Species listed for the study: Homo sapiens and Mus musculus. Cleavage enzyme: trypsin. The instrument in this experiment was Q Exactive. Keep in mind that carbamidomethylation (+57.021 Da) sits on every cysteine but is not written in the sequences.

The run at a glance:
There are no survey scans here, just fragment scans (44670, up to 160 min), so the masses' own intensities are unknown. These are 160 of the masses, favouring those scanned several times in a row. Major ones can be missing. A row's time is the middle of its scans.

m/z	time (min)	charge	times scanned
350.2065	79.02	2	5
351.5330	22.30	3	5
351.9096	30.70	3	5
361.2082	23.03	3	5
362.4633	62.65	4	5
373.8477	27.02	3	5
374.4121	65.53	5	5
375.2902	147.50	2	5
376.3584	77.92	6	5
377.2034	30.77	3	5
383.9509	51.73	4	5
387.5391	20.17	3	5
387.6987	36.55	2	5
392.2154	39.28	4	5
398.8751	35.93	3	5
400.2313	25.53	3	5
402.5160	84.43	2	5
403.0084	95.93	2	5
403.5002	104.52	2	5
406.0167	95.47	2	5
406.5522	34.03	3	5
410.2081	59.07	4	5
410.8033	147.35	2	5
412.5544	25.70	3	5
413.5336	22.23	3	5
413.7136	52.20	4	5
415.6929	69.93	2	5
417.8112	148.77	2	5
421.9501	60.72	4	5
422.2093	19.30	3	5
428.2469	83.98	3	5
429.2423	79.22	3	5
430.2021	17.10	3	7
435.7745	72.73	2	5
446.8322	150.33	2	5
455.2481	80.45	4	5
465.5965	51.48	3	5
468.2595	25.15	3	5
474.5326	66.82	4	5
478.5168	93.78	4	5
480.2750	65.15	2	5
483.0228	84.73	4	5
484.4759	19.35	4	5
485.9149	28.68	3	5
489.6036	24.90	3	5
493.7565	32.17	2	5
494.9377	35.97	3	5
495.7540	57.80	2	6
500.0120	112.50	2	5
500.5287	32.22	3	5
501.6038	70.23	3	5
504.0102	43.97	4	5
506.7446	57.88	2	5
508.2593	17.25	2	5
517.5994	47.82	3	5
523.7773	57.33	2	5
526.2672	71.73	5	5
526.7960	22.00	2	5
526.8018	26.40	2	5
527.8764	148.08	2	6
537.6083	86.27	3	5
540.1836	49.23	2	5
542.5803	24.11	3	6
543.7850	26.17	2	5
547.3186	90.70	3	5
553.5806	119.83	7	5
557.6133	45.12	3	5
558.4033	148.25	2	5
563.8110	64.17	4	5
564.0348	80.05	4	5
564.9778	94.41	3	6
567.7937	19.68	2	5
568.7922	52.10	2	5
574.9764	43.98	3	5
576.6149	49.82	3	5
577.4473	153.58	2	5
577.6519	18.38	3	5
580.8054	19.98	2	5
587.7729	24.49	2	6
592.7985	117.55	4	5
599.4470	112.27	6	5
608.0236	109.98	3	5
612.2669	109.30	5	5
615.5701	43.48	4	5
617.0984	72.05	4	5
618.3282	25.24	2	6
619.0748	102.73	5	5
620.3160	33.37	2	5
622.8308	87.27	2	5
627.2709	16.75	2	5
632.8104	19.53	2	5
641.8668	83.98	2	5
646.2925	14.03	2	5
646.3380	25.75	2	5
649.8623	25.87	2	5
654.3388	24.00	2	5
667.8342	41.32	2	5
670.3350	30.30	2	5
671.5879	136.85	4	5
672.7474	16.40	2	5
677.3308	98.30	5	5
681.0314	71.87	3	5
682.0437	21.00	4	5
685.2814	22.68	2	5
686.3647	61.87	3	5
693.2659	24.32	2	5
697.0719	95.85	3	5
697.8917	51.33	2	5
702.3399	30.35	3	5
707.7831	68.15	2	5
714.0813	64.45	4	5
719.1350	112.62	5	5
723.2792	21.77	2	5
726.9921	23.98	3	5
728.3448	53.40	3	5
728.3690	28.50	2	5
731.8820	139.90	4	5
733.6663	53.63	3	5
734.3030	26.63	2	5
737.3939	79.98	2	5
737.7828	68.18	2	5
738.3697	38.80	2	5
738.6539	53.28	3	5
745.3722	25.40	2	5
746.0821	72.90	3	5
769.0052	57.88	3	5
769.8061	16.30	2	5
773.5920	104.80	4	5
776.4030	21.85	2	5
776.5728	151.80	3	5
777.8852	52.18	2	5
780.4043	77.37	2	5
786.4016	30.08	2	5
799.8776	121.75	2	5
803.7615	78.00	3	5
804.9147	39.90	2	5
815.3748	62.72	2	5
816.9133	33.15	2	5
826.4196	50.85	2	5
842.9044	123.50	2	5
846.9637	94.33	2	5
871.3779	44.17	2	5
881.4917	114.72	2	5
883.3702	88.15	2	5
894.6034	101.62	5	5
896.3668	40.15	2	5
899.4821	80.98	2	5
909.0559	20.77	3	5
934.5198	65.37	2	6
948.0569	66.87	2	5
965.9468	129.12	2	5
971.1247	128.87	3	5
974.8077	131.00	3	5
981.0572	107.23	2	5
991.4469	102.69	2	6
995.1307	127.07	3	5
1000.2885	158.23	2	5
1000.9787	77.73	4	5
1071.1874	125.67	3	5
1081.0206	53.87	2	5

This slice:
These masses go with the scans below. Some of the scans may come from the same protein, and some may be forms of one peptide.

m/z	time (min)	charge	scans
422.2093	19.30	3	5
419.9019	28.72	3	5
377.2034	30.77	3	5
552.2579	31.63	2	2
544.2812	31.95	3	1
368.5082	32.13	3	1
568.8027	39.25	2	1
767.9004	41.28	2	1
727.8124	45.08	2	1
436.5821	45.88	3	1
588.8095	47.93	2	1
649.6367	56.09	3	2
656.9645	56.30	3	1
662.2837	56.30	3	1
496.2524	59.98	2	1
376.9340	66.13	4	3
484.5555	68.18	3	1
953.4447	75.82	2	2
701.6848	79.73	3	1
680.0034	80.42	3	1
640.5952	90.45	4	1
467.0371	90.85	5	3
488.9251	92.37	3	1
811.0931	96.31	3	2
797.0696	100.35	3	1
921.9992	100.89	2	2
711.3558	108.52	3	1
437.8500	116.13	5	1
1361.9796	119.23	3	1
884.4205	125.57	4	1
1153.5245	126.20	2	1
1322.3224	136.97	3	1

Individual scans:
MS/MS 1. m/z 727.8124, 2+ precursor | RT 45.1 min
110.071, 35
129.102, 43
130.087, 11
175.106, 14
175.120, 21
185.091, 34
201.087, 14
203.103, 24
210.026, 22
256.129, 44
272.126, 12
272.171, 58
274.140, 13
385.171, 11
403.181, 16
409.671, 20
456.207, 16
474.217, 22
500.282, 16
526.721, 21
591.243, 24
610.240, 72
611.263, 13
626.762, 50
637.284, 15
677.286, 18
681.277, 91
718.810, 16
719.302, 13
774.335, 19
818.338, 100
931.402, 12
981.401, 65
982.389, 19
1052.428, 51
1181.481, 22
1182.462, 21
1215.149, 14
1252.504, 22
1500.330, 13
Hits:
1. TTAEAYHAGMCSR, 99%
Protein: ATP-dependent DNA helicase Q4 (RECQL4, O94761)
Annotated peaks: 175.120 = y1, 610.240 = y5, 681.277 = y6, 818.338 = y7, 409.671 = y7²⁺, 981.401 = y8, 1052.428 = y9, 526.721 = y9²⁺, 1181.481 = y10, 591.243 = y10²⁺, 1252.504 = y11, 626.762 = y11²⁺, 677.286 = y12²⁺, 203.103 = b2, 274.140 = b3, 403.181 = b4, 474.217 = b5, 637.284 = b6, 774.335 = b7, 185.091 = b2-H2O, 256.129 = b3-H2O, 385.171 = b4-H2O, 456.207 = b5-H2O, 175.106 = a2, 718.810 = parent-H2O²⁺, 719.302 = parent-NH3²⁺, 201.087 = int(AE), 272.126 = int(AEA), 110.071 = imm(H)

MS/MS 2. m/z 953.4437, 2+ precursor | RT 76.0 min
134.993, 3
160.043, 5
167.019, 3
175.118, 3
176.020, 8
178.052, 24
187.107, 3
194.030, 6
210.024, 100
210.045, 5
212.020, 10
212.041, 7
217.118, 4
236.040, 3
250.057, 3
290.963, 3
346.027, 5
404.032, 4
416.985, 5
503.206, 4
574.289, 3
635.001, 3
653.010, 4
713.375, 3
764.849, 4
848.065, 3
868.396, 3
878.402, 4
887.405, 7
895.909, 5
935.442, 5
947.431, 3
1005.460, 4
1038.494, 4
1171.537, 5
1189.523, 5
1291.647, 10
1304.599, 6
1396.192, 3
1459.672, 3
Hits:
1. VSSDNVADLHEKYSGSTP, 90%
Protein: Proteasome subunit beta type-5 (PSMB5, P28074)
Annotated peaks: 217.118 = y2, 868.396 = y8, 1005.460 = y9, 1304.599 = y12, 187.107 = b2, 503.206 = b5, 1038.494 = b10, 895.909 = b17²⁺, 764.849 = b14-NH3²⁺, 887.405 = b17-NH3²⁺

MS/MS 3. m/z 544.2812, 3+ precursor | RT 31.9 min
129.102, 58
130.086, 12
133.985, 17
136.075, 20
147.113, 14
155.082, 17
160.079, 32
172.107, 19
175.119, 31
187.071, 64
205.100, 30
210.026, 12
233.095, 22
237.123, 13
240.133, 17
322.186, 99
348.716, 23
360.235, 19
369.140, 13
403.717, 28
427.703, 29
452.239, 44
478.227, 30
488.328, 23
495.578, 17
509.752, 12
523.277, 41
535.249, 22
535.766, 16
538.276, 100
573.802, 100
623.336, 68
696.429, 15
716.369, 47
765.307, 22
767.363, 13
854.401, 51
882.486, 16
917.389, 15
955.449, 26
Hits:
1. QAGEVTYADAHKGRK, 99%
Protein: Serine/arginine-rich splicing factor 4 (SRSF4, Q08170)
Annotated peaks: 147.113 = y1, 360.235 = y3, 488.328 = y4, 696.429 = y6, 348.716 = y6²⁺, 882.486 = y8, 523.277 = y9²⁺, 573.802 = y10²⁺, 623.336 = y11²⁺, 716.369 = y13²⁺, 129.102 = y1-H2O, 130.086 = y1-NH3, 369.140 = b4-NH3, 917.389 = b9-H2O, 172.107 = a2, 538.276 = parent-H2O³⁺, 187.071 = int(GE), 136.075 = imm(Y)

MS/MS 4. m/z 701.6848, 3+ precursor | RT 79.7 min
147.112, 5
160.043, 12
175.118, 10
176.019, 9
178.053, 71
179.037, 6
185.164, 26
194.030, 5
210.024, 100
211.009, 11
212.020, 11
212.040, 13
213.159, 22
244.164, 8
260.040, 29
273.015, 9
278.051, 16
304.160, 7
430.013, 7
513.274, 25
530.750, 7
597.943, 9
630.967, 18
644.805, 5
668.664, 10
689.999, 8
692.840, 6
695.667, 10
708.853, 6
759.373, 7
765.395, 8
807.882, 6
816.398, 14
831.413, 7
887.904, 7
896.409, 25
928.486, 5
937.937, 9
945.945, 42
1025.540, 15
Hits:
1. VIVCNTKLDNNWGREER, 99%
Protein: Galectin-3 (LGALS3, P17931)
Annotated peaks: 175.118 = y1, 304.160 = y2, 530.750 = y8²⁺, 644.805 = y10²⁺, 708.853 = y11²⁺, 759.373 = y12²⁺, 816.398 = y13²⁺, 896.409 = y14²⁺, 597.943 = y14³⁺, 945.945 = y15²⁺, 630.967 = y15³⁺, 668.664 = y16³⁺, 213.159 = b2, 807.882 = y13-NH3²⁺, 887.904 = y14-NH3²⁺, 1025.540 = b9-H2O, 513.274 = b9-H2O²⁺, 185.164 = a2

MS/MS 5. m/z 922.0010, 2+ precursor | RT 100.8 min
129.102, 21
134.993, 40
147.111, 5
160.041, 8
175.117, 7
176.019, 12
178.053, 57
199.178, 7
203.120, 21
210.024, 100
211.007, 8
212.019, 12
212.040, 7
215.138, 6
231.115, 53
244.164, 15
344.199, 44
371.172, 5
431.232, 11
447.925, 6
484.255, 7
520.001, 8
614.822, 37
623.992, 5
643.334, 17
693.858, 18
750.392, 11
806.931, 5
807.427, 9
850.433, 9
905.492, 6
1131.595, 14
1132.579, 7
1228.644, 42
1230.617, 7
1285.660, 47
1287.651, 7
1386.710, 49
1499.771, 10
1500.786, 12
Hits:
1. MVIITGPPEAQFKAQGR, 99%
Protein: Insulin-like growth factor 2 mRNA-binding protein 2 (IGF2BP2, Q9Y6M1) (or a close relative)
Annotated peaks: 175.117 = y1, 431.232 = y4, 905.492 = y8, 1131.595 = y10, 1228.644 = y11, 614.822 = y11²⁺, 1285.660 = y12, 643.334 = y12²⁺, 1386.710 = y13, 693.858 = y13²⁺, 1499.771 = y14, 750.392 = y14²⁺, 806.931 = y15²⁺, 231.115 = b2, 344.199 = b3, 203.120 = a2, 215.138 = int(IT), 807.427 = y15²⁺ isotope, 1500.786 = y14 isotope

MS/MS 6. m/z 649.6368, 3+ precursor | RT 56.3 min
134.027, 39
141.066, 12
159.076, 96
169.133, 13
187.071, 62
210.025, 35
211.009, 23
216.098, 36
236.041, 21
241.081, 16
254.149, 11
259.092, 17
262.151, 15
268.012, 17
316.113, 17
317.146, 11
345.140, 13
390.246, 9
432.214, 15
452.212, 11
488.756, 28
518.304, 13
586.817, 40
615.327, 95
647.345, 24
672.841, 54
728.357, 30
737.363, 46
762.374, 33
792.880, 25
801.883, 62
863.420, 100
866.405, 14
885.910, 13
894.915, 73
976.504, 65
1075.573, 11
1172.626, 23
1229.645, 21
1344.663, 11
Hits:
1. SAGEEEDGPVLTDEQKSR, 99%
Protein: ADP-ribosylation factor-like protein 6-interacting protein 4 (ARL6IP4, Q66PJ3)
Annotated peaks: 262.151 = y2, 390.246 = y3, 518.304 = y4, 647.345 = y5, 762.374 = y6, 863.420 = y7, 432.214 = y7²⁺, 976.504 = y8, 488.756 = y8²⁺, 1075.573 = y9, 1172.626 = y10, 586.817 = y10²⁺, 1229.645 = y11, 615.327 = y11²⁺, 1344.663 = y12, 672.841 = y12²⁺, 737.363 = y13²⁺, 801.883 = y14²⁺, 866.405 = y15²⁺, 894.915 = y16²⁺, 159.076 = b2, 216.098 = b3, 345.140 = b4, 728.357 = y13-H2O²⁺, 792.880 = y14-H2O²⁺, 885.910 = y16-H2O²⁺, 141.066 = b2-H2O, 317.146 = a4, 187.071 = int(GE), 241.081 = int(EE-H2O), 254.149 = int(GPV), 259.092 = int(EE), 316.113 = int(GEE)

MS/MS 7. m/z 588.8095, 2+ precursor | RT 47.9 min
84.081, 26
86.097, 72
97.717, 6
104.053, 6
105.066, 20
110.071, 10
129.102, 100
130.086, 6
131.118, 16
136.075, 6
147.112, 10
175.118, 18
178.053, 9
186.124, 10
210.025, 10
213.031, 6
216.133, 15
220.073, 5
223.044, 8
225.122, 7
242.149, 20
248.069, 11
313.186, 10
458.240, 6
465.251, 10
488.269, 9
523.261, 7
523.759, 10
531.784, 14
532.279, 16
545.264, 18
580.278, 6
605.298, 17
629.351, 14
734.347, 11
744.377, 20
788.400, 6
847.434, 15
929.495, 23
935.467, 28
Hits:
1. IQAMKPMTKE, 45%
Protein: ADP-ribosylation factor-like protein 6-interacting protein 4 (ARL6IP4, Q66PJ3), if the peptide is right
Annotated peaks: 605.298 = y5, 935.467 = y8, 242.149 = b2, 313.186 = b3, 523.261 = y9-H2O²⁺, 523.759 = y9-NH3²⁺, 225.122 = b2-NH3, 458.240 = int(KPMT), 84.081 = imm(K-NH3), 86.097 = imm(L/I), 104.053 = imm(M)

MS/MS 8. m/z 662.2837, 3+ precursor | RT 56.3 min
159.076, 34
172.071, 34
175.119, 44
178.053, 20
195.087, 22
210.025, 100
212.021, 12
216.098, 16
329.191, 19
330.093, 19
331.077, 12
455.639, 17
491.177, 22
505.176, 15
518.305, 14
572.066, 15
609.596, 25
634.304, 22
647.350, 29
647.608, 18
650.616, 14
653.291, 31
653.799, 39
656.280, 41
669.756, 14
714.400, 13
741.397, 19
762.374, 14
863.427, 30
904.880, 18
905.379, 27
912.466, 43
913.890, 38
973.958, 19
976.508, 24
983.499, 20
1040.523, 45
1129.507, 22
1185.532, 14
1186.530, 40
Hits:
1. SAGEEEDGPVLTDEQKSR, carrying a calcium ion in place of two protons (+37.947 Da) at an undetermined site, 40%
Protein: ADP-ribosylation factor-like protein 6-interacting protein 4 (ARL6IP4, Q66PJ3), if the peptide is right
Annotated peaks: 175.119 = y1, 518.305 = y4, 647.350 = y5, 762.374 = y6, 863.427 = y7, 976.508 = y8, 913.890 = y16²⁺, 609.596 = y16³⁺, 159.076 = b2, 216.098 = b3, 904.880 = y16-H2O²⁺, 905.379 = y16-NH3²⁺, 656.280 = parent-H2O³⁺

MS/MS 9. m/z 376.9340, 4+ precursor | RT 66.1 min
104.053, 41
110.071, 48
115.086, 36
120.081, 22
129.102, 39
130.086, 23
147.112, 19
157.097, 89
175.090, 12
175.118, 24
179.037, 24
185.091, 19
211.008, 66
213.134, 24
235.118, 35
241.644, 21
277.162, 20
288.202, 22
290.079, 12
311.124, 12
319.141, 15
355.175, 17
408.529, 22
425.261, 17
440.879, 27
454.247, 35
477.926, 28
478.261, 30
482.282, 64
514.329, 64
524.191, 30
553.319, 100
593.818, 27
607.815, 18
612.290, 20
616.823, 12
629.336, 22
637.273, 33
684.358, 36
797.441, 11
Hits:
1. SPPHCELMAGHLR, 99%
Protein: Calcium homeostasis endoplasmic reticulum protein (CHERP, Q8IWX8)
Annotated peaks: 175.118 = y1, 288.202 = y2, 425.261 = y3, 213.134 = y3²⁺, 482.282 = y4, 241.644 = y4²⁺, 553.319 = y5, 277.162 = y5²⁺, 684.358 = y6, 797.441 = y7, 612.290 = y10²⁺, 408.529 = y10³⁺, 440.879 = y11³⁺, 355.175 = y12⁴⁺, 185.091 = b2, 157.097 = a2, 235.118 = int(PH), 290.079 = int(CE), 524.191 = int(PHCE), 637.273 = int(PHCEL), 104.053 = imm(M), 110.071 = imm(H)

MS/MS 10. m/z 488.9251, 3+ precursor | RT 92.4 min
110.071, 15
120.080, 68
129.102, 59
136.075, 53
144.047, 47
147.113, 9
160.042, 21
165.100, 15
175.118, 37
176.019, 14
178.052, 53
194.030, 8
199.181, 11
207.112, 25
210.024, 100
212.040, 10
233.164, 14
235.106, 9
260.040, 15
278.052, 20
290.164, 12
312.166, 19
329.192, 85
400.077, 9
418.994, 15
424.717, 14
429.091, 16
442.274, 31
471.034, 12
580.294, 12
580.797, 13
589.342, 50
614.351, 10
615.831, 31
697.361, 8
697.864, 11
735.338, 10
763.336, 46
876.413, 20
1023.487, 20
Hits:
1. AYERNELFLPGR, 99%
Protein: Protein Red (IK, Q13123)
Annotated peaks: 175.118 = y1, 329.192 = y3, 165.100 = y3²⁺, 442.274 = y4, 589.342 = y5, 615.831 = y10²⁺, 697.361 = y11²⁺, 235.106 = b2, 763.336 = b6, 876.413 = b7, 1023.487 = b8, 312.166 = y3-NH3, 207.112 = a2, 735.338 = a6, 120.080 = imm(F), 136.075 = imm(Y), 697.864 = y11²⁺ isotope

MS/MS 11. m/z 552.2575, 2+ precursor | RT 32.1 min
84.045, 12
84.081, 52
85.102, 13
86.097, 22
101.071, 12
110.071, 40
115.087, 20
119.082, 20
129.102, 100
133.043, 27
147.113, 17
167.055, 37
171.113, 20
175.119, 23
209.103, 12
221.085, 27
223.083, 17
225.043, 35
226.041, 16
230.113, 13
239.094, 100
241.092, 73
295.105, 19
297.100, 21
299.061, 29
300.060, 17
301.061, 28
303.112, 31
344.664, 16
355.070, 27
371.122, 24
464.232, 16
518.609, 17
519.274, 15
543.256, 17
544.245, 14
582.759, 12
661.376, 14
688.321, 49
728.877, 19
Hits:
1. AACIHSGMTR, 90%
Protein: ATP-dependent DNA helicase Q4 (RECQL4, O94761)
Annotated peaks: 175.119 = y1, 464.232 = y4, 688.321 = y6, 344.664 = y6²⁺, 303.112 = b3, 115.087 = a2, 543.256 = parent-H2O²⁺, 86.097 = imm(L/I), 110.071 = imm(H), 133.043 = imm(C(cam))

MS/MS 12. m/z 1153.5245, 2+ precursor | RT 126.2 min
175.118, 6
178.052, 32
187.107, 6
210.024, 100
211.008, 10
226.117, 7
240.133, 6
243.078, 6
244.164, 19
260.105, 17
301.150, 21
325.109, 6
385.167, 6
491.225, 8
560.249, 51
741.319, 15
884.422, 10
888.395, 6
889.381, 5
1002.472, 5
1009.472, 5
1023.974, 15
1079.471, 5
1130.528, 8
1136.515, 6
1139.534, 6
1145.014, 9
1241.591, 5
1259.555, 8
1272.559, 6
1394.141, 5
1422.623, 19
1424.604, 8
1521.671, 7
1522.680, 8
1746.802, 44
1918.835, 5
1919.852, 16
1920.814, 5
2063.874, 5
Hits:
1. MQKGDPQVYEELFSYSCPK, 99%
Protein: Eukaryotic translation initiation factor 3 subunit L (EIF3L, Q9Y262)
Annotated peaks: 244.164 = y2, 491.225 = y4, 741.319 = y6, 888.395 = y7, 1130.528 = y9, 1259.555 = y10, 1422.623 = y11, 1521.671 = y12, 1746.802 = y14, 1918.835 = y16, 1023.974 = y17²⁺, 260.105 = b2, 560.249 = b5, 884.422 = b8, 243.078 = b2-NH3, 1145.014 = parent-NH3²⁺, 226.117 = int(PQ), 301.150 = int(KGD), 1522.680 = y12 isotope

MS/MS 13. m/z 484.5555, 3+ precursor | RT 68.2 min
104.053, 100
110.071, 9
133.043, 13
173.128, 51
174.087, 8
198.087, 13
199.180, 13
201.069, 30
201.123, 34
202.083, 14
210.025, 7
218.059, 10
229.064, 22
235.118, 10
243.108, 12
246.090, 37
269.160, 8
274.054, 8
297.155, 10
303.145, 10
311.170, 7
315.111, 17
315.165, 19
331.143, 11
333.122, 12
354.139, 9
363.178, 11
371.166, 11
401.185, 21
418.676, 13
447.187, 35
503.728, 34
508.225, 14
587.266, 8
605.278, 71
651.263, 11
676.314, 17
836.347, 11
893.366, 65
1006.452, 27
Hits: no reliable match

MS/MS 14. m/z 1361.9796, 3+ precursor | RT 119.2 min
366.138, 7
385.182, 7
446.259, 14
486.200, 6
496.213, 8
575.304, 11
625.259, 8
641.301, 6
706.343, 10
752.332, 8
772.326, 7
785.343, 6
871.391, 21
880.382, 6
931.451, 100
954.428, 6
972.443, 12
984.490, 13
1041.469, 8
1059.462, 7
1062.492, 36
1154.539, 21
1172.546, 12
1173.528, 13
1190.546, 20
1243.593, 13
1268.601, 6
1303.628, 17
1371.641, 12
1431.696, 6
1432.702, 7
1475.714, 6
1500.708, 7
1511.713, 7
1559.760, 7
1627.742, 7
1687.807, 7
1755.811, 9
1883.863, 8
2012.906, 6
Hits:
1. TQHEEFVTSLAQQQQQQQQQQQQLQMPQMEAEVK as its M+1 isotope, 30%
2. TQHEEFVTSLAQQQQQQ(deam)QQQQQQLQMPQMEAEVK, 15%
3. TQHEEFVTSLAQQQQQQQ(deam)QQQQQLQMPQMEAEVK, 10%
4. TQHEEFVTSLAQQQQQQQQ(deam)QQQQLQMPQMEAEVK, 10%
Protein: Calcium homeostasis endoplasmic reticulum protein (CHERP, Q8IWX8), if the peptide is right
Annotated peaks under the best match: 446.259 = y4, 575.304 = y5, 706.343 = y6, 931.451 = y8, 1062.492 = y9, 1190.546 = y10, 1303.628 = y11, 1431.696 = y12, 1559.760 = y13, 1687.807 = y14, 496.213 = b4, 625.259 = b5, 772.326 = b6, 871.391 = b7, 972.443 = b8, 1059.462 = b9, 1172.546 = b10, 1243.593 = b11, 1371.641 = b12, 1627.742 = b14, 1755.811 = b15, 1883.863 = b16, 1173.528 = y10-NH3, 954.428 = b8-H2O, 1041.469 = b9-H2O, 1154.539 = b10-H2O, 385.182 = int(QQQ), 486.200 = int(PQME), 1432.702 = y12 isotope

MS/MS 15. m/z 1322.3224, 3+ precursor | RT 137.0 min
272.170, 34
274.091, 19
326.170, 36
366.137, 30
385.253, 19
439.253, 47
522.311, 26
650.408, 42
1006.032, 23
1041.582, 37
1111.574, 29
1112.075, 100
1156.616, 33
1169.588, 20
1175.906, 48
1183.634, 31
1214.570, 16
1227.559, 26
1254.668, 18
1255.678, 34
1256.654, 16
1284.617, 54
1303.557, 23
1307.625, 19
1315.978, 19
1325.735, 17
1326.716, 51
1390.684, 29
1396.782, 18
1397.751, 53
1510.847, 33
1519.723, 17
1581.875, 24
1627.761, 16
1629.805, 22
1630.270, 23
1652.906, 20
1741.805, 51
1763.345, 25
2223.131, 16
Hits: not identified

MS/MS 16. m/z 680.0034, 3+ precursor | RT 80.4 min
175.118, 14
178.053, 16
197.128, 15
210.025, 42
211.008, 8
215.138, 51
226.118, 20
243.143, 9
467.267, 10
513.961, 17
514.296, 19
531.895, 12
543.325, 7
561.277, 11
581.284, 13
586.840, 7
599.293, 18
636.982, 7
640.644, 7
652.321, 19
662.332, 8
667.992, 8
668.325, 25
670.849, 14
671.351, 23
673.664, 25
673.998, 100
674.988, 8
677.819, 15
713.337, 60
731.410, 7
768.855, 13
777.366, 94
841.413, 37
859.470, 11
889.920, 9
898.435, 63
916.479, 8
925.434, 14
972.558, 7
Hits:
1. EINKQATRGDCLAFQMR, 99%
Protein: ADP-ribosylation factor-like protein 6-interacting protein 4 (ARL6IP4, Q66PJ3)
Annotated peaks: 175.118 = y1, 581.284 = y4, 652.321 = y5, 925.434 = y7, 677.819 = y11²⁺, 713.337 = y12²⁺, 777.366 = y13²⁺, 841.413 = y14²⁺, 561.277 = y14³⁺, 898.435 = y15²⁺, 599.293 = y15³⁺, 768.855 = y13-NH3²⁺, 889.920 = y15-NH3²⁺, 215.138 = a2, 673.998 = parent-H2O³⁺, 243.143 = int(NK)

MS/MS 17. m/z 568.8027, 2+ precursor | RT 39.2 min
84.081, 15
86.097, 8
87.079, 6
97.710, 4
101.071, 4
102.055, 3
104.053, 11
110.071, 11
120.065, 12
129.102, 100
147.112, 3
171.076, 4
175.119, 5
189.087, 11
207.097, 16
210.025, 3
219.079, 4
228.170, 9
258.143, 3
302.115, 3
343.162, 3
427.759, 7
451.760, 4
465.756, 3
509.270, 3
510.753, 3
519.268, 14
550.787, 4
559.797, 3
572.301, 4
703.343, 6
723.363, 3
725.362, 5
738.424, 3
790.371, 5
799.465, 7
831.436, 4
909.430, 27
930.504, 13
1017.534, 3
Hits:
1. VKGEKSGLMST, 99%
Protein: U4/U6 small nuclear ribonucleoprotein Prp31 (PRPF31, Q8WWY3)
Annotated peaks: 120.065 = y1, 207.097 = y2, 723.363 = y7, 909.430 = y9, 519.268 = y10²⁺, 228.170 = b2, 799.465 = b8, 930.504 = b9, 465.756 = b9²⁺, 1017.534 = b10, 509.270 = b10²⁺, 102.055 = y1-H2O, 189.087 = y2-H2O, 510.753 = y10-NH3²⁺, 559.797 = parent-H2O²⁺, 219.079 = int(MS), 258.143 = int(EK), 84.081 = imm(K-NH3), 86.097 = imm(L/I), 104.053 = imm(M)

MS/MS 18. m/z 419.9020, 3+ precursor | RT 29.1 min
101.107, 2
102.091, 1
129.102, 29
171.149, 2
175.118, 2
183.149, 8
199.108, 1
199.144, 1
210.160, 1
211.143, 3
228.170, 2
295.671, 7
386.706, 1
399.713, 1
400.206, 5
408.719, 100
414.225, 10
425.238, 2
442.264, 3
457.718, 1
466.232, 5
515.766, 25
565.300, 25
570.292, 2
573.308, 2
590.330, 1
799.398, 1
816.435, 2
Hits:
1. KVVDPETGRTR, 99%
Protein: ADP-ribosylation factor-like protein 6-interacting protein 4 (ARL6IP4, Q66PJ3)
Annotated peaks: 175.118 = y1, 590.330 = y5, 295.671 = y5²⁺, 816.435 = y7, 408.719 = y7²⁺, 466.232 = y8²⁺, 515.766 = y9²⁺, 565.300 = y10²⁺, 228.170 = b2, 442.264 = b4, 573.308 = y5-NH3, 799.398 = y7-NH3, 399.713 = y7-H2O²⁺, 400.206 = y7-NH3²⁺, 457.718 = y8-NH3²⁺, 210.160 = b2-H2O, 211.143 = b2-NH3, 425.238 = b4-NH3, 101.107 = a1, 414.225 = parent-NH3³⁺, 171.149 = int(VV-CO), 199.144 = int(VV)

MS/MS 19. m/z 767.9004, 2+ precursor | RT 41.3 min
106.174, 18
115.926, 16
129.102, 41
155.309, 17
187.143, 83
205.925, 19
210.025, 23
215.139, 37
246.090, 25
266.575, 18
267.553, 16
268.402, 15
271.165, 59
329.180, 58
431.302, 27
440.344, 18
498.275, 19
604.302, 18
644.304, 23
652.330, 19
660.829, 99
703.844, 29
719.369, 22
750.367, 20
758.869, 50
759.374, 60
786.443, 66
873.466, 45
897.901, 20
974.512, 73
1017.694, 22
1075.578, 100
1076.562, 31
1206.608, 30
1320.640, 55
Hits:
1. TLNMTTSPEEKRK, 99%
Protein: GMP synthase [glutamine-hydrolyzing] (GMPS, P49915)
Annotated peaks: 431.302 = y3, 786.443 = y6, 873.466 = y7, 974.512 = y8, 1075.578 = y9, 1206.608 = y10, 1320.640 = y11, 660.829 = y11²⁺, 215.139 = b2, 329.180 = b3, 129.102 = y1-H2O, 652.330 = y11-NH3²⁺, 644.304 = b6-H2O, 187.143 = a2, 759.374 = parent-NH3²⁺, 246.090 = int(NM)

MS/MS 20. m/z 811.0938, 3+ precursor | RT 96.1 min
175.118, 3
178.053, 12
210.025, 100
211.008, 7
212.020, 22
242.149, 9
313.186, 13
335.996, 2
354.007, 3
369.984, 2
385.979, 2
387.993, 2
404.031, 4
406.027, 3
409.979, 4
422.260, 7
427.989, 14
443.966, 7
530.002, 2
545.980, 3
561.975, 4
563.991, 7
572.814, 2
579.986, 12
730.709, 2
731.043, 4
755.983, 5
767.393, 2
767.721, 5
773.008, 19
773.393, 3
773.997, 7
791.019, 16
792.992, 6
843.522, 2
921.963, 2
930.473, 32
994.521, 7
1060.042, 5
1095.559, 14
Hits:
1. IQAMKPMTKEEWDARQSIIR, 90%
Protein: ADP-ribosylation factor-like protein 6-interacting protein 4 (ARL6IP4, Q66PJ3)
Annotated peaks: 175.118 = y1, 843.522 = y7, 422.260 = y7²⁺, 572.814 = y9²⁺, 930.473 = y15²⁺, 994.521 = y16²⁺, 1060.042 = y17²⁺, 1095.559 = y18²⁺, 730.709 = y18³⁺, 773.393 = y19³⁺, 242.149 = b2, 313.186 = b3, 921.963 = y15-NH3²⁺, 731.043 = y18³⁺ isotope

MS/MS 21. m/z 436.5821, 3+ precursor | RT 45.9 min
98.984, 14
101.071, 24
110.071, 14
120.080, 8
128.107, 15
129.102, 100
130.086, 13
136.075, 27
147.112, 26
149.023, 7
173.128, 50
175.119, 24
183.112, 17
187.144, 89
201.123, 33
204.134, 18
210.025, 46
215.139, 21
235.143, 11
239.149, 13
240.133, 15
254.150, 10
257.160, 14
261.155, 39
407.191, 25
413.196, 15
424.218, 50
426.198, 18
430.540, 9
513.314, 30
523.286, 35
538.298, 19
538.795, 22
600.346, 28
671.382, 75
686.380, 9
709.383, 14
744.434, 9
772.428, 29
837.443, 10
Hits:
1. TLQKQSVVYGGK, 99%
Protein: U4/U6 small nuclear ribonucleoprotein Prp31 (PRPF31, Q8WWY3)
Annotated peaks: 147.112 = y1, 204.134 = y2, 261.155 = y3, 424.218 = y4, 523.286 = y5, 709.383 = y7, 837.443 = y8, 215.139 = b2, 686.380 = b6, 129.102 = y1-H2O, 130.086 = y1-NH3, 407.191 = y4-NH3, 538.298 = y10-H2O²⁺, 187.144 = a2, 101.071 = imm(Q), 136.075 = imm(Y), 538.795 = y10-H2O²⁺ isotope
Likely also present: VTASPLQR, 2+, precursor 436.25. Ions: 175.119 = y1, 201.123 = b2, 513.314 = y4, 600.346 = y5, 671.382 = y6, 772.428 = y7

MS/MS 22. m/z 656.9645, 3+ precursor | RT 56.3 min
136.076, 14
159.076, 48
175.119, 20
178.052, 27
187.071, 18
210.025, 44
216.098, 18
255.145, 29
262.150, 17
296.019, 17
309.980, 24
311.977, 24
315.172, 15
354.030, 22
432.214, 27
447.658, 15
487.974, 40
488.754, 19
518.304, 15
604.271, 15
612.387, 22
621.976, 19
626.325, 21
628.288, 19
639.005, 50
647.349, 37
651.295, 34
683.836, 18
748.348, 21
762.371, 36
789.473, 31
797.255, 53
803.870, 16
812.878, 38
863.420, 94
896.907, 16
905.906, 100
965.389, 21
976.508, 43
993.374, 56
Against scan 6, this peptide measures about 21.98 Da heavier. The peaks in common include scan 6's y2, y4, y5, y6, y7, y7²⁺, y8 and y8²⁺. Shifted by that mass, divided by the ion's charge: scan 6's y12²⁺ to 683.836, y13²⁺ to 748.348, y14²⁺ to 812.878, y16²⁺ to 905.906.
Hits:
1. SAGEEEDGPVLTDEQKSR and a sodium ion in place of a proton (+21.982 Da), position not fixed by the fragments, 90%
Protein: ADP-ribosylation factor-like protein 6-interacting protein 4 (ARL6IP4, Q66PJ3)
Annotated peaks: 175.119 = y1, 262.150 = y2, 518.304 = y4, 647.349 = y5, 762.371 = y6, 863.420 = y7, 432.214 = y7²⁺, 976.508 = y8, 488.754 = y8²⁺, 683.836 = y12²⁺, 748.348 = y13²⁺, 812.878 = y14²⁺, 905.906 = y16²⁺, 604.271 = y16³⁺, 159.076 = b2, 216.098 = b3, 797.255 = b8, 993.374 = b10, 315.172 = y5-H2O²⁺, 803.870 = y14-H2O²⁺, 896.907 = y16-H2O²⁺, 651.295 = parent-NH3³⁺, 187.071 = int(GE)

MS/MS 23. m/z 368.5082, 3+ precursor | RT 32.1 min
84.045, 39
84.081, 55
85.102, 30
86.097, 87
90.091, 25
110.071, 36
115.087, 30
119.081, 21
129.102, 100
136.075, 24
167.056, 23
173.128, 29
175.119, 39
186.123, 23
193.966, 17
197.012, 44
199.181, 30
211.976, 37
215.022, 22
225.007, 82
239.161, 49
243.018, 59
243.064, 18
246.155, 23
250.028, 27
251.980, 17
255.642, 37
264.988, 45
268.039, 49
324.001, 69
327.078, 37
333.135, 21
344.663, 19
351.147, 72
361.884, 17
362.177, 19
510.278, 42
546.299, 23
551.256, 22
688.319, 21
The same neutral mass as scan 11, in a different charge state and at about the same time. Recurring here: that scan's y1, y6 and y6²⁺.
Hits:
1. AACIHSGMTR, 90%
Protein: ATP-dependent DNA helicase Q4 (RECQL4, O94761)
Annotated peaks: 175.119 = y1, 551.256 = y5, 688.319 = y6, 344.663 = y6²⁺, 115.087 = a2, 86.097 = imm(L/I), 110.071 = imm(H)

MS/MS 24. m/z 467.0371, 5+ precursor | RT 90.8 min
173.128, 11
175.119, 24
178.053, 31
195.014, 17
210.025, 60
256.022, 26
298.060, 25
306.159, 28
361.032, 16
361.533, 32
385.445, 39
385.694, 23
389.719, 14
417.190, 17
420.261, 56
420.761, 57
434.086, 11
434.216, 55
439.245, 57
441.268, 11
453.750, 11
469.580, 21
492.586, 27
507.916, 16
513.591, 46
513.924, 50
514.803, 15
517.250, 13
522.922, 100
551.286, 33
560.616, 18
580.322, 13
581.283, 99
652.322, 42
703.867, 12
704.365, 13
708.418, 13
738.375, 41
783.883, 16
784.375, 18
Compared with scan 16, the neutral mass is about 293.16 Da heavier. The peaks in common include scan 16's y1, y4 and y5.
Hits:
1. HREINKQATRGDCLAFQMR, 99%
Protein: ADP-ribosylation factor-like protein 6-interacting protein 4 (ARL6IP4, Q66PJ3)
Annotated peaks: 175.119 = y1, 306.159 = y2, 434.216 = y3, 581.283 = y4, 652.322 = y5, 389.719 = b6²⁺, 453.750 = b7²⁺, 703.867 = b12²⁺, 469.580 = b12³⁺, 783.883 = b13²⁺, 522.922 = b13³⁺, 560.616 = b14³⁺, 417.190 = y3-NH3, 704.365 = b12²⁺ isotope

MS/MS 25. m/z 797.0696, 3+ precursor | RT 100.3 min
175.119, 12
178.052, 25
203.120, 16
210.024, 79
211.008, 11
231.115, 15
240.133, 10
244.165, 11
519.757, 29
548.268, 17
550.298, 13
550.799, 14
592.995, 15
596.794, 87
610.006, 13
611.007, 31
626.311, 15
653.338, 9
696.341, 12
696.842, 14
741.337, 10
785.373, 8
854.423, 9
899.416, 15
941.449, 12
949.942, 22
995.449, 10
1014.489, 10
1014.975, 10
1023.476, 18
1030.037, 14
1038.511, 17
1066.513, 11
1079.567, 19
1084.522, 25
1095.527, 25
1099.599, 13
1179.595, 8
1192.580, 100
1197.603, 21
Hits:
1. EKAEAQQVEALPGPSLDQWHR, 99%
Protein: ADP-ribosylation factor-like protein 6-interacting protein 4 (ARL6IP4, Q66PJ3)
Annotated peaks: 175.119 = y1, 626.311 = y4, 741.337 = y5, 854.423 = y6, 941.449 = y7, 1038.511 = y8, 519.757 = y8²⁺, 1095.527 = y9, 548.268 = y9²⁺, 1192.580 = y10, 596.794 = y10²⁺, 653.338 = y11²⁺, 1066.513 = y19²⁺, 785.373 = b7, 1084.522 = b10, 1197.603 = b11, 240.133 = b2-H2O, 1179.595 = b11-H2O

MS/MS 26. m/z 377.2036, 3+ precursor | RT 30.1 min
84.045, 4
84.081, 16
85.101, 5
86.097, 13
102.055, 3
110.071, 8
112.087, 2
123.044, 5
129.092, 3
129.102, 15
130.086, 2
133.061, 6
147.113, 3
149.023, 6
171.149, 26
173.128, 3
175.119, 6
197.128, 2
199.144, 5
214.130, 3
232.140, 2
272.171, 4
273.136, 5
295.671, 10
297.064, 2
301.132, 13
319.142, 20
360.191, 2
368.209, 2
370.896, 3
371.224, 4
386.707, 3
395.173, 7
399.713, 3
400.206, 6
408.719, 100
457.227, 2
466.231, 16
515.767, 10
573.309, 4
Compared with scan 18, this peptide measures about 128.10 Da lighter. Recurring here: that scan's y1, y5²⁺, y7²⁺, y8²⁺ and y9²⁺.
Hits:
1. VVDPETGRTR, 99%
Protein: ADP-ribosylation factor-like protein 6-interacting protein 4 (ARL6IP4, Q66PJ3)
Annotated peaks: 175.119 = y1, 295.671 = y5²⁺, 360.191 = y6²⁺, 408.719 = y7²⁺, 466.231 = y8²⁺, 515.767 = y9²⁺, 199.144 = b2, 573.309 = y5-NH3, 399.713 = y7-H2O²⁺, 400.206 = y7-NH3²⁺, 457.227 = y8-H2O²⁺, 171.149 = a2, 214.130 = int(GR), 84.045 = imm(E-H2O), 102.055 = imm(E), 112.087 = imm(R-NH3)

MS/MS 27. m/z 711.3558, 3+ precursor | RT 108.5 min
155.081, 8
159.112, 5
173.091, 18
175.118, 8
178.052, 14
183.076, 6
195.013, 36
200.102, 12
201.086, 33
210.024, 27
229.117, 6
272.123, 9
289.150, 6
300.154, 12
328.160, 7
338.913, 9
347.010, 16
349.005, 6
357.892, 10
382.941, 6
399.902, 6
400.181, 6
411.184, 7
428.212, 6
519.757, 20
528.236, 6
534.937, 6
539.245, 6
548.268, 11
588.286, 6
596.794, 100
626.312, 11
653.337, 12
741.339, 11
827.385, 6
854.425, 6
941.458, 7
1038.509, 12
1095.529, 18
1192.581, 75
Relative to scan 25, the neutral mass is about 257.14 Da lighter. Shared peaks include scan 25's y7, y8, y8²⁺, y9, y9²⁺, y10, y10²⁺ and y11²⁺. Moved by the same mass: that scan's b7 to 528.236 (b5 here), b10 to 827.385 (b8 here).
Hits:
1. AEAQQVEALPGPSLDQWHR, 99%
Protein: ADP-ribosylation factor-like protein 6-interacting protein 4 (ARL6IP4, Q66PJ3)
Annotated peaks: 175.118 = y1, 626.312 = y4, 741.339 = y5, 854.425 = y6, 941.458 = y7, 1038.509 = y8, 519.757 = y8²⁺, 1095.529 = y9, 548.268 = y9²⁺, 1192.581 = y10, 596.794 = y10²⁺, 653.337 = y11²⁺, 201.086 = b2, 272.123 = b3, 400.181 = b4, 528.236 = b5, 827.385 = b8, 588.286 = y10-NH3²⁺, 183.076 = b2-H2O, 173.091 = a2, 155.081 = int(PG), 200.102 = int(AQ), 229.117 = int(VE), 300.154 = int(VEA), 328.160 = int(AQQ), 428.212 = int(QVEA)

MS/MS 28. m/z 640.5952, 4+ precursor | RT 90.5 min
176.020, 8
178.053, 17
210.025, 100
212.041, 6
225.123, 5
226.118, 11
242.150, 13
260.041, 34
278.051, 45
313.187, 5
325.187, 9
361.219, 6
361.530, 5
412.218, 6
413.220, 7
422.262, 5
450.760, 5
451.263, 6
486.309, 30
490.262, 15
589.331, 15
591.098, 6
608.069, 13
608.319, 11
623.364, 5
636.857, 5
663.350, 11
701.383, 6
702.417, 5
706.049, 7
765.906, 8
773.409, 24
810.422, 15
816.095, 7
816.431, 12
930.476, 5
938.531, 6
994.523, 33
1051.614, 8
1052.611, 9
Relative to scan 20, this peptide measures about 128.09 Da heavier. The peaks in common include that scan's b2 and b3. Moved by the same mass, divided by the ion's charge: scan 20's y7²⁺ to 486.309 (y8²⁺ here), y9²⁺ to 636.857 (y10²⁺ here), y15²⁺ to 994.523 (y16²⁺ here), y18³⁺ to 773.409 (y19³⁺ here), y19³⁺ to 816.095 (y20³⁺ here).
Hits:
1. IQAMKPMTKEEWDARQSIIRK, 90%
Protein: ADP-ribosylation factor-like protein 6-interacting protein 4 (ARL6IP4, Q66PJ3)
Annotated peaks: 486.309 = y8²⁺, 636.857 = y10²⁺, 701.383 = y11²⁺, 765.906 = y12²⁺, 994.523 = y16²⁺, 663.350 = y16³⁺, 706.049 = y17³⁺, 773.409 = y19³⁺, 816.095 = y20³⁺, 242.150 = b2, 313.187 = b3, 225.123 = b2-NH3, 816.431 = y20³⁺ isotope

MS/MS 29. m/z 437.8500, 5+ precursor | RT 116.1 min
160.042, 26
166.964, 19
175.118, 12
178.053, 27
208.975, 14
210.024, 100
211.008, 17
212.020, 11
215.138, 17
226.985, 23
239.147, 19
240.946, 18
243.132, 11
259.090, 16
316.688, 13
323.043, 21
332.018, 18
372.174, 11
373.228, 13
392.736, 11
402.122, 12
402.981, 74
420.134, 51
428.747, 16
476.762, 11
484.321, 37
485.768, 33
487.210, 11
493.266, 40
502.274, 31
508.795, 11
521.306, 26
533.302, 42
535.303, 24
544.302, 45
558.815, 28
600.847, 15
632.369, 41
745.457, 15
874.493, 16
Hits:
1. TRLIKGDGEVLEEIVTKER, 99%
Protein: ADP-ribosylation factor-like protein 6-interacting protein 4 (ARL6IP4, Q66PJ3)
Annotated peaks: 175.118 = y1, 533.302 = y4, 632.369 = y5, 316.688 = y5²⁺, 745.457 = y6, 373.228 = y6²⁺, 874.493 = y7, 502.274 = y8²⁺, 558.815 = y9²⁺, 484.321 = b4, 392.736 = b7²⁺, 485.768 = b9²⁺, 535.303 = b10²⁺, 428.747 = y7-H2O²⁺, 493.266 = y8-H2O²⁺, 476.762 = b9-H2O²⁺, 372.174 = int(LEE)

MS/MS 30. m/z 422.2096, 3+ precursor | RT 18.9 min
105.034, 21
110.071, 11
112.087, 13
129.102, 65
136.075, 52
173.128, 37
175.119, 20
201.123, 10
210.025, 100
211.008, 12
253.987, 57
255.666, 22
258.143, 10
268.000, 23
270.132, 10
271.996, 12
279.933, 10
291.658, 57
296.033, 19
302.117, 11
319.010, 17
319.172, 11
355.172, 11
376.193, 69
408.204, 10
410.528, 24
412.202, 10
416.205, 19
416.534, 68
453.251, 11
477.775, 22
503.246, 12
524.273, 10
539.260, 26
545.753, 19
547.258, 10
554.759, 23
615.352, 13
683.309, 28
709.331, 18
Hits:
1. GPRRDGSYGSGR, 90%
Protein: Serine/arginine-rich splicing factor 4 (SRSF4, Q08170)
Annotated peaks: 175.119 = y1, 319.172 = y3, 376.193 = y4, 539.260 = y5, 270.132 = y5²⁺, 683.309 = y7, 291.658 = b5²⁺, 545.753 = b11²⁺, 547.258 = y10-NH3²⁺, 709.331 = b7-NH3, 355.172 = b7-NH3²⁺, 416.205 = parent-H2O³⁺, 416.534 = parent-NH3³⁺, 112.087 = imm(R-NH3), 136.075 = imm(Y)

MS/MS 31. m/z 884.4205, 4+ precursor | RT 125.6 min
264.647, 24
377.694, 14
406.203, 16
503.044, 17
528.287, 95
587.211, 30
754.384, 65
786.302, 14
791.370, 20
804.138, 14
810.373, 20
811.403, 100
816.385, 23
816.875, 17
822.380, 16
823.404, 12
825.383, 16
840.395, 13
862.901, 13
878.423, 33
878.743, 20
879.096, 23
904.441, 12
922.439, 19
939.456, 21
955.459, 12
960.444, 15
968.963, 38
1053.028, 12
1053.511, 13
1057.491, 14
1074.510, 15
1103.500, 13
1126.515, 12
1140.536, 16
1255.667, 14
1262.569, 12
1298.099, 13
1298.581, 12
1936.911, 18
Hits:
1. LKDLLGRYFEEEEGQEPGGMEDAQGPEPGQAR as its M+2 isotope, 90%
Protein: ATP-dependent DNA helicase Q4 (RECQL4, O94761)
Annotated peaks: 528.287 = y5, 264.647 = y5²⁺, 754.384 = y7, 377.694 = y7²⁺, 811.403 = y8, 406.203 = y8²⁺, 939.456 = y9, 904.441 = b15²⁺, 1936.911 = b16, 968.963 = b16²⁺, 1074.510 = b19²⁺, 922.439 = y9-NH3, 960.444 = b16-NH3²⁺, 587.211 = int(PGGMED)

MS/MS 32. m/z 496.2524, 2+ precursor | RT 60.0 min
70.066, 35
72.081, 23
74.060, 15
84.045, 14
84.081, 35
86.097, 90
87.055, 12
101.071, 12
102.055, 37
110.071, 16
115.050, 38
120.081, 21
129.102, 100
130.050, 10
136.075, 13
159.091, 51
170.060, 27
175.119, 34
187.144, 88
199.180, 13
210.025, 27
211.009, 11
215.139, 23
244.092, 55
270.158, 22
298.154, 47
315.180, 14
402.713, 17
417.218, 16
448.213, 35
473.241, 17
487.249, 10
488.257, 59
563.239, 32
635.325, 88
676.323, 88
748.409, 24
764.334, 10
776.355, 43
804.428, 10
Hits:
1. GGELFANQR, 99%
Protein: E3 ubiquitin-protein ligase Hakai (CBLL1, Q75N03)
Annotated peaks: 175.119 = y1, 417.218 = y3, 488.257 = y4, 635.325 = y5, 748.409 = y6, 115.050 = b2, 244.092 = b3, 87.055 = a2, 487.249 = parent-H2O²⁺, 84.045 = imm(E-H2O), 86.097 = imm(L/I), 101.071 = imm(Q), 102.055 = imm(E), 120.081 = imm(F)

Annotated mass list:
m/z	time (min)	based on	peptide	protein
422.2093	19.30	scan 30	GPRRDGSYGSGR	SRSF4
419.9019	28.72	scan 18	KVVDPETGRTR	ARL6IP4
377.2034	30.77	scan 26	VVDPETGRTR	ARL6IP4
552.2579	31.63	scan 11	AACIHSGMTR	RECQL4
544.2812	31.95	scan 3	QAGEVTYADAHKGRK	SRSF4
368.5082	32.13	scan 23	AACIHSGMTR	RECQL4
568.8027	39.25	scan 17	VKGEKSGLMST	PRPF31
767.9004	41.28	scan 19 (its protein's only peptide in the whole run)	TLNMTTSPEEKRK	GMPS (rests on one peptide)
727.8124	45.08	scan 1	TTAEAYHAGMCSR	RECQL4
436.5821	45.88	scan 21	TLQKQSVVYGGK	PRPF31
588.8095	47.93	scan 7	IQAMKPMTKE (only a guess)	ARL6IP4, if the peptide is right
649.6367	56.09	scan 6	SAGEEEDGPVLTDEQKSR	ARL6IP4
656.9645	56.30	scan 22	SAGEEEDGPVLTDEQKSR plus a sodium ion in place of a proton (+21.982 Da), site not determined	ARL6IP4
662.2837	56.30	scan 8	SAGEEEDGPVLTDEQKSR, carrying a calcium ion in place of two protons (+37.947 Da) at an undetermined site (only a guess)	ARL6IP4, if the peptide is right
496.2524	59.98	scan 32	GGELFANQR	CBLL1
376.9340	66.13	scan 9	SPPHCELMAGHLR	CHERP
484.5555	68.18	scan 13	unknown	-
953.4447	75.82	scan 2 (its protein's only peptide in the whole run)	VSSDNVADLHEKYSGSTP	PSMB5 (rests on one peptide)
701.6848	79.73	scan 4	VIVCNTKLDNNWGREER	LGALS3
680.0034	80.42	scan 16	EINKQATRGDCLAFQMR	ARL6IP4
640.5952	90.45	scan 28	IQAMKPMTKEEWDARQSIIRK	ARL6IP4
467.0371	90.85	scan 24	HREINKQATRGDCLAFQMR	ARL6IP4
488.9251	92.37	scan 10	AYERNELFLPGR	IK
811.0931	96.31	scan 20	IQAMKPMTKEEWDARQSIIR	ARL6IP4
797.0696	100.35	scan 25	EKAEAQQVEALPGPSLDQWHR	ARL6IP4
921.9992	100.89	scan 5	MVIITGPPEAQFKAQGR	IGF2BP2 (or a close relative)
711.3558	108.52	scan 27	AEAQQVEALPGPSLDQWHR	ARL6IP4
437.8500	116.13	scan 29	TRLIKGDGEVLEEIVTKER	ARL6IP4
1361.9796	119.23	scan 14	TQHEEFVTSLAQQQQQQQQQQQQLQMPQMEAEVK as its M+1 isotope (only a guess)	CHERP, if the peptide is right
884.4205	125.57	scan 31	LKDLLGRYFEEEEGQEPGGMEDAQGPEPGQAR as its M+2 isotope	RECQL4
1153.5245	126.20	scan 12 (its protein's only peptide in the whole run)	MQKGDPQVYEELFSYSCPK	EIF3L (rests on one peptide)
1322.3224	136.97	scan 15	unknown	-

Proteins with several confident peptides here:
- Scans 1, 11, 23 and 31: 3 peptides of ATP-dependent DNA helicase Q4 (RECQL4, O94761). These scans cover residues 550-559, 739-751 and 1100-1131 of its 1208 residues.
- Scans 3 and 30: 2 peptides of Serine/arginine-rich splicing factor 4 (SRSF4, Q08170). These scans cover residues 72-83 and 126-140 of its 494 residues.
- Scans 6, 16, 18, 20, 22, 24, 25, 26, 27, 28 and 29: 10 peptides of ADP-ribosylation factor-like protein 6-interacting protein 4 (ARL6IP4, Q66PJ3). These scans cover residues 127-232 of its 237 residues. Scans 7 and 8 may belong here too.
- Scans 17 and 21: 2 peptides of U4/U6 small nuclear ribonucleoprotein Prp31 (PRPF31, Q8WWY3). These scans cover residues 427-438 and 489-499 of its 499 residues.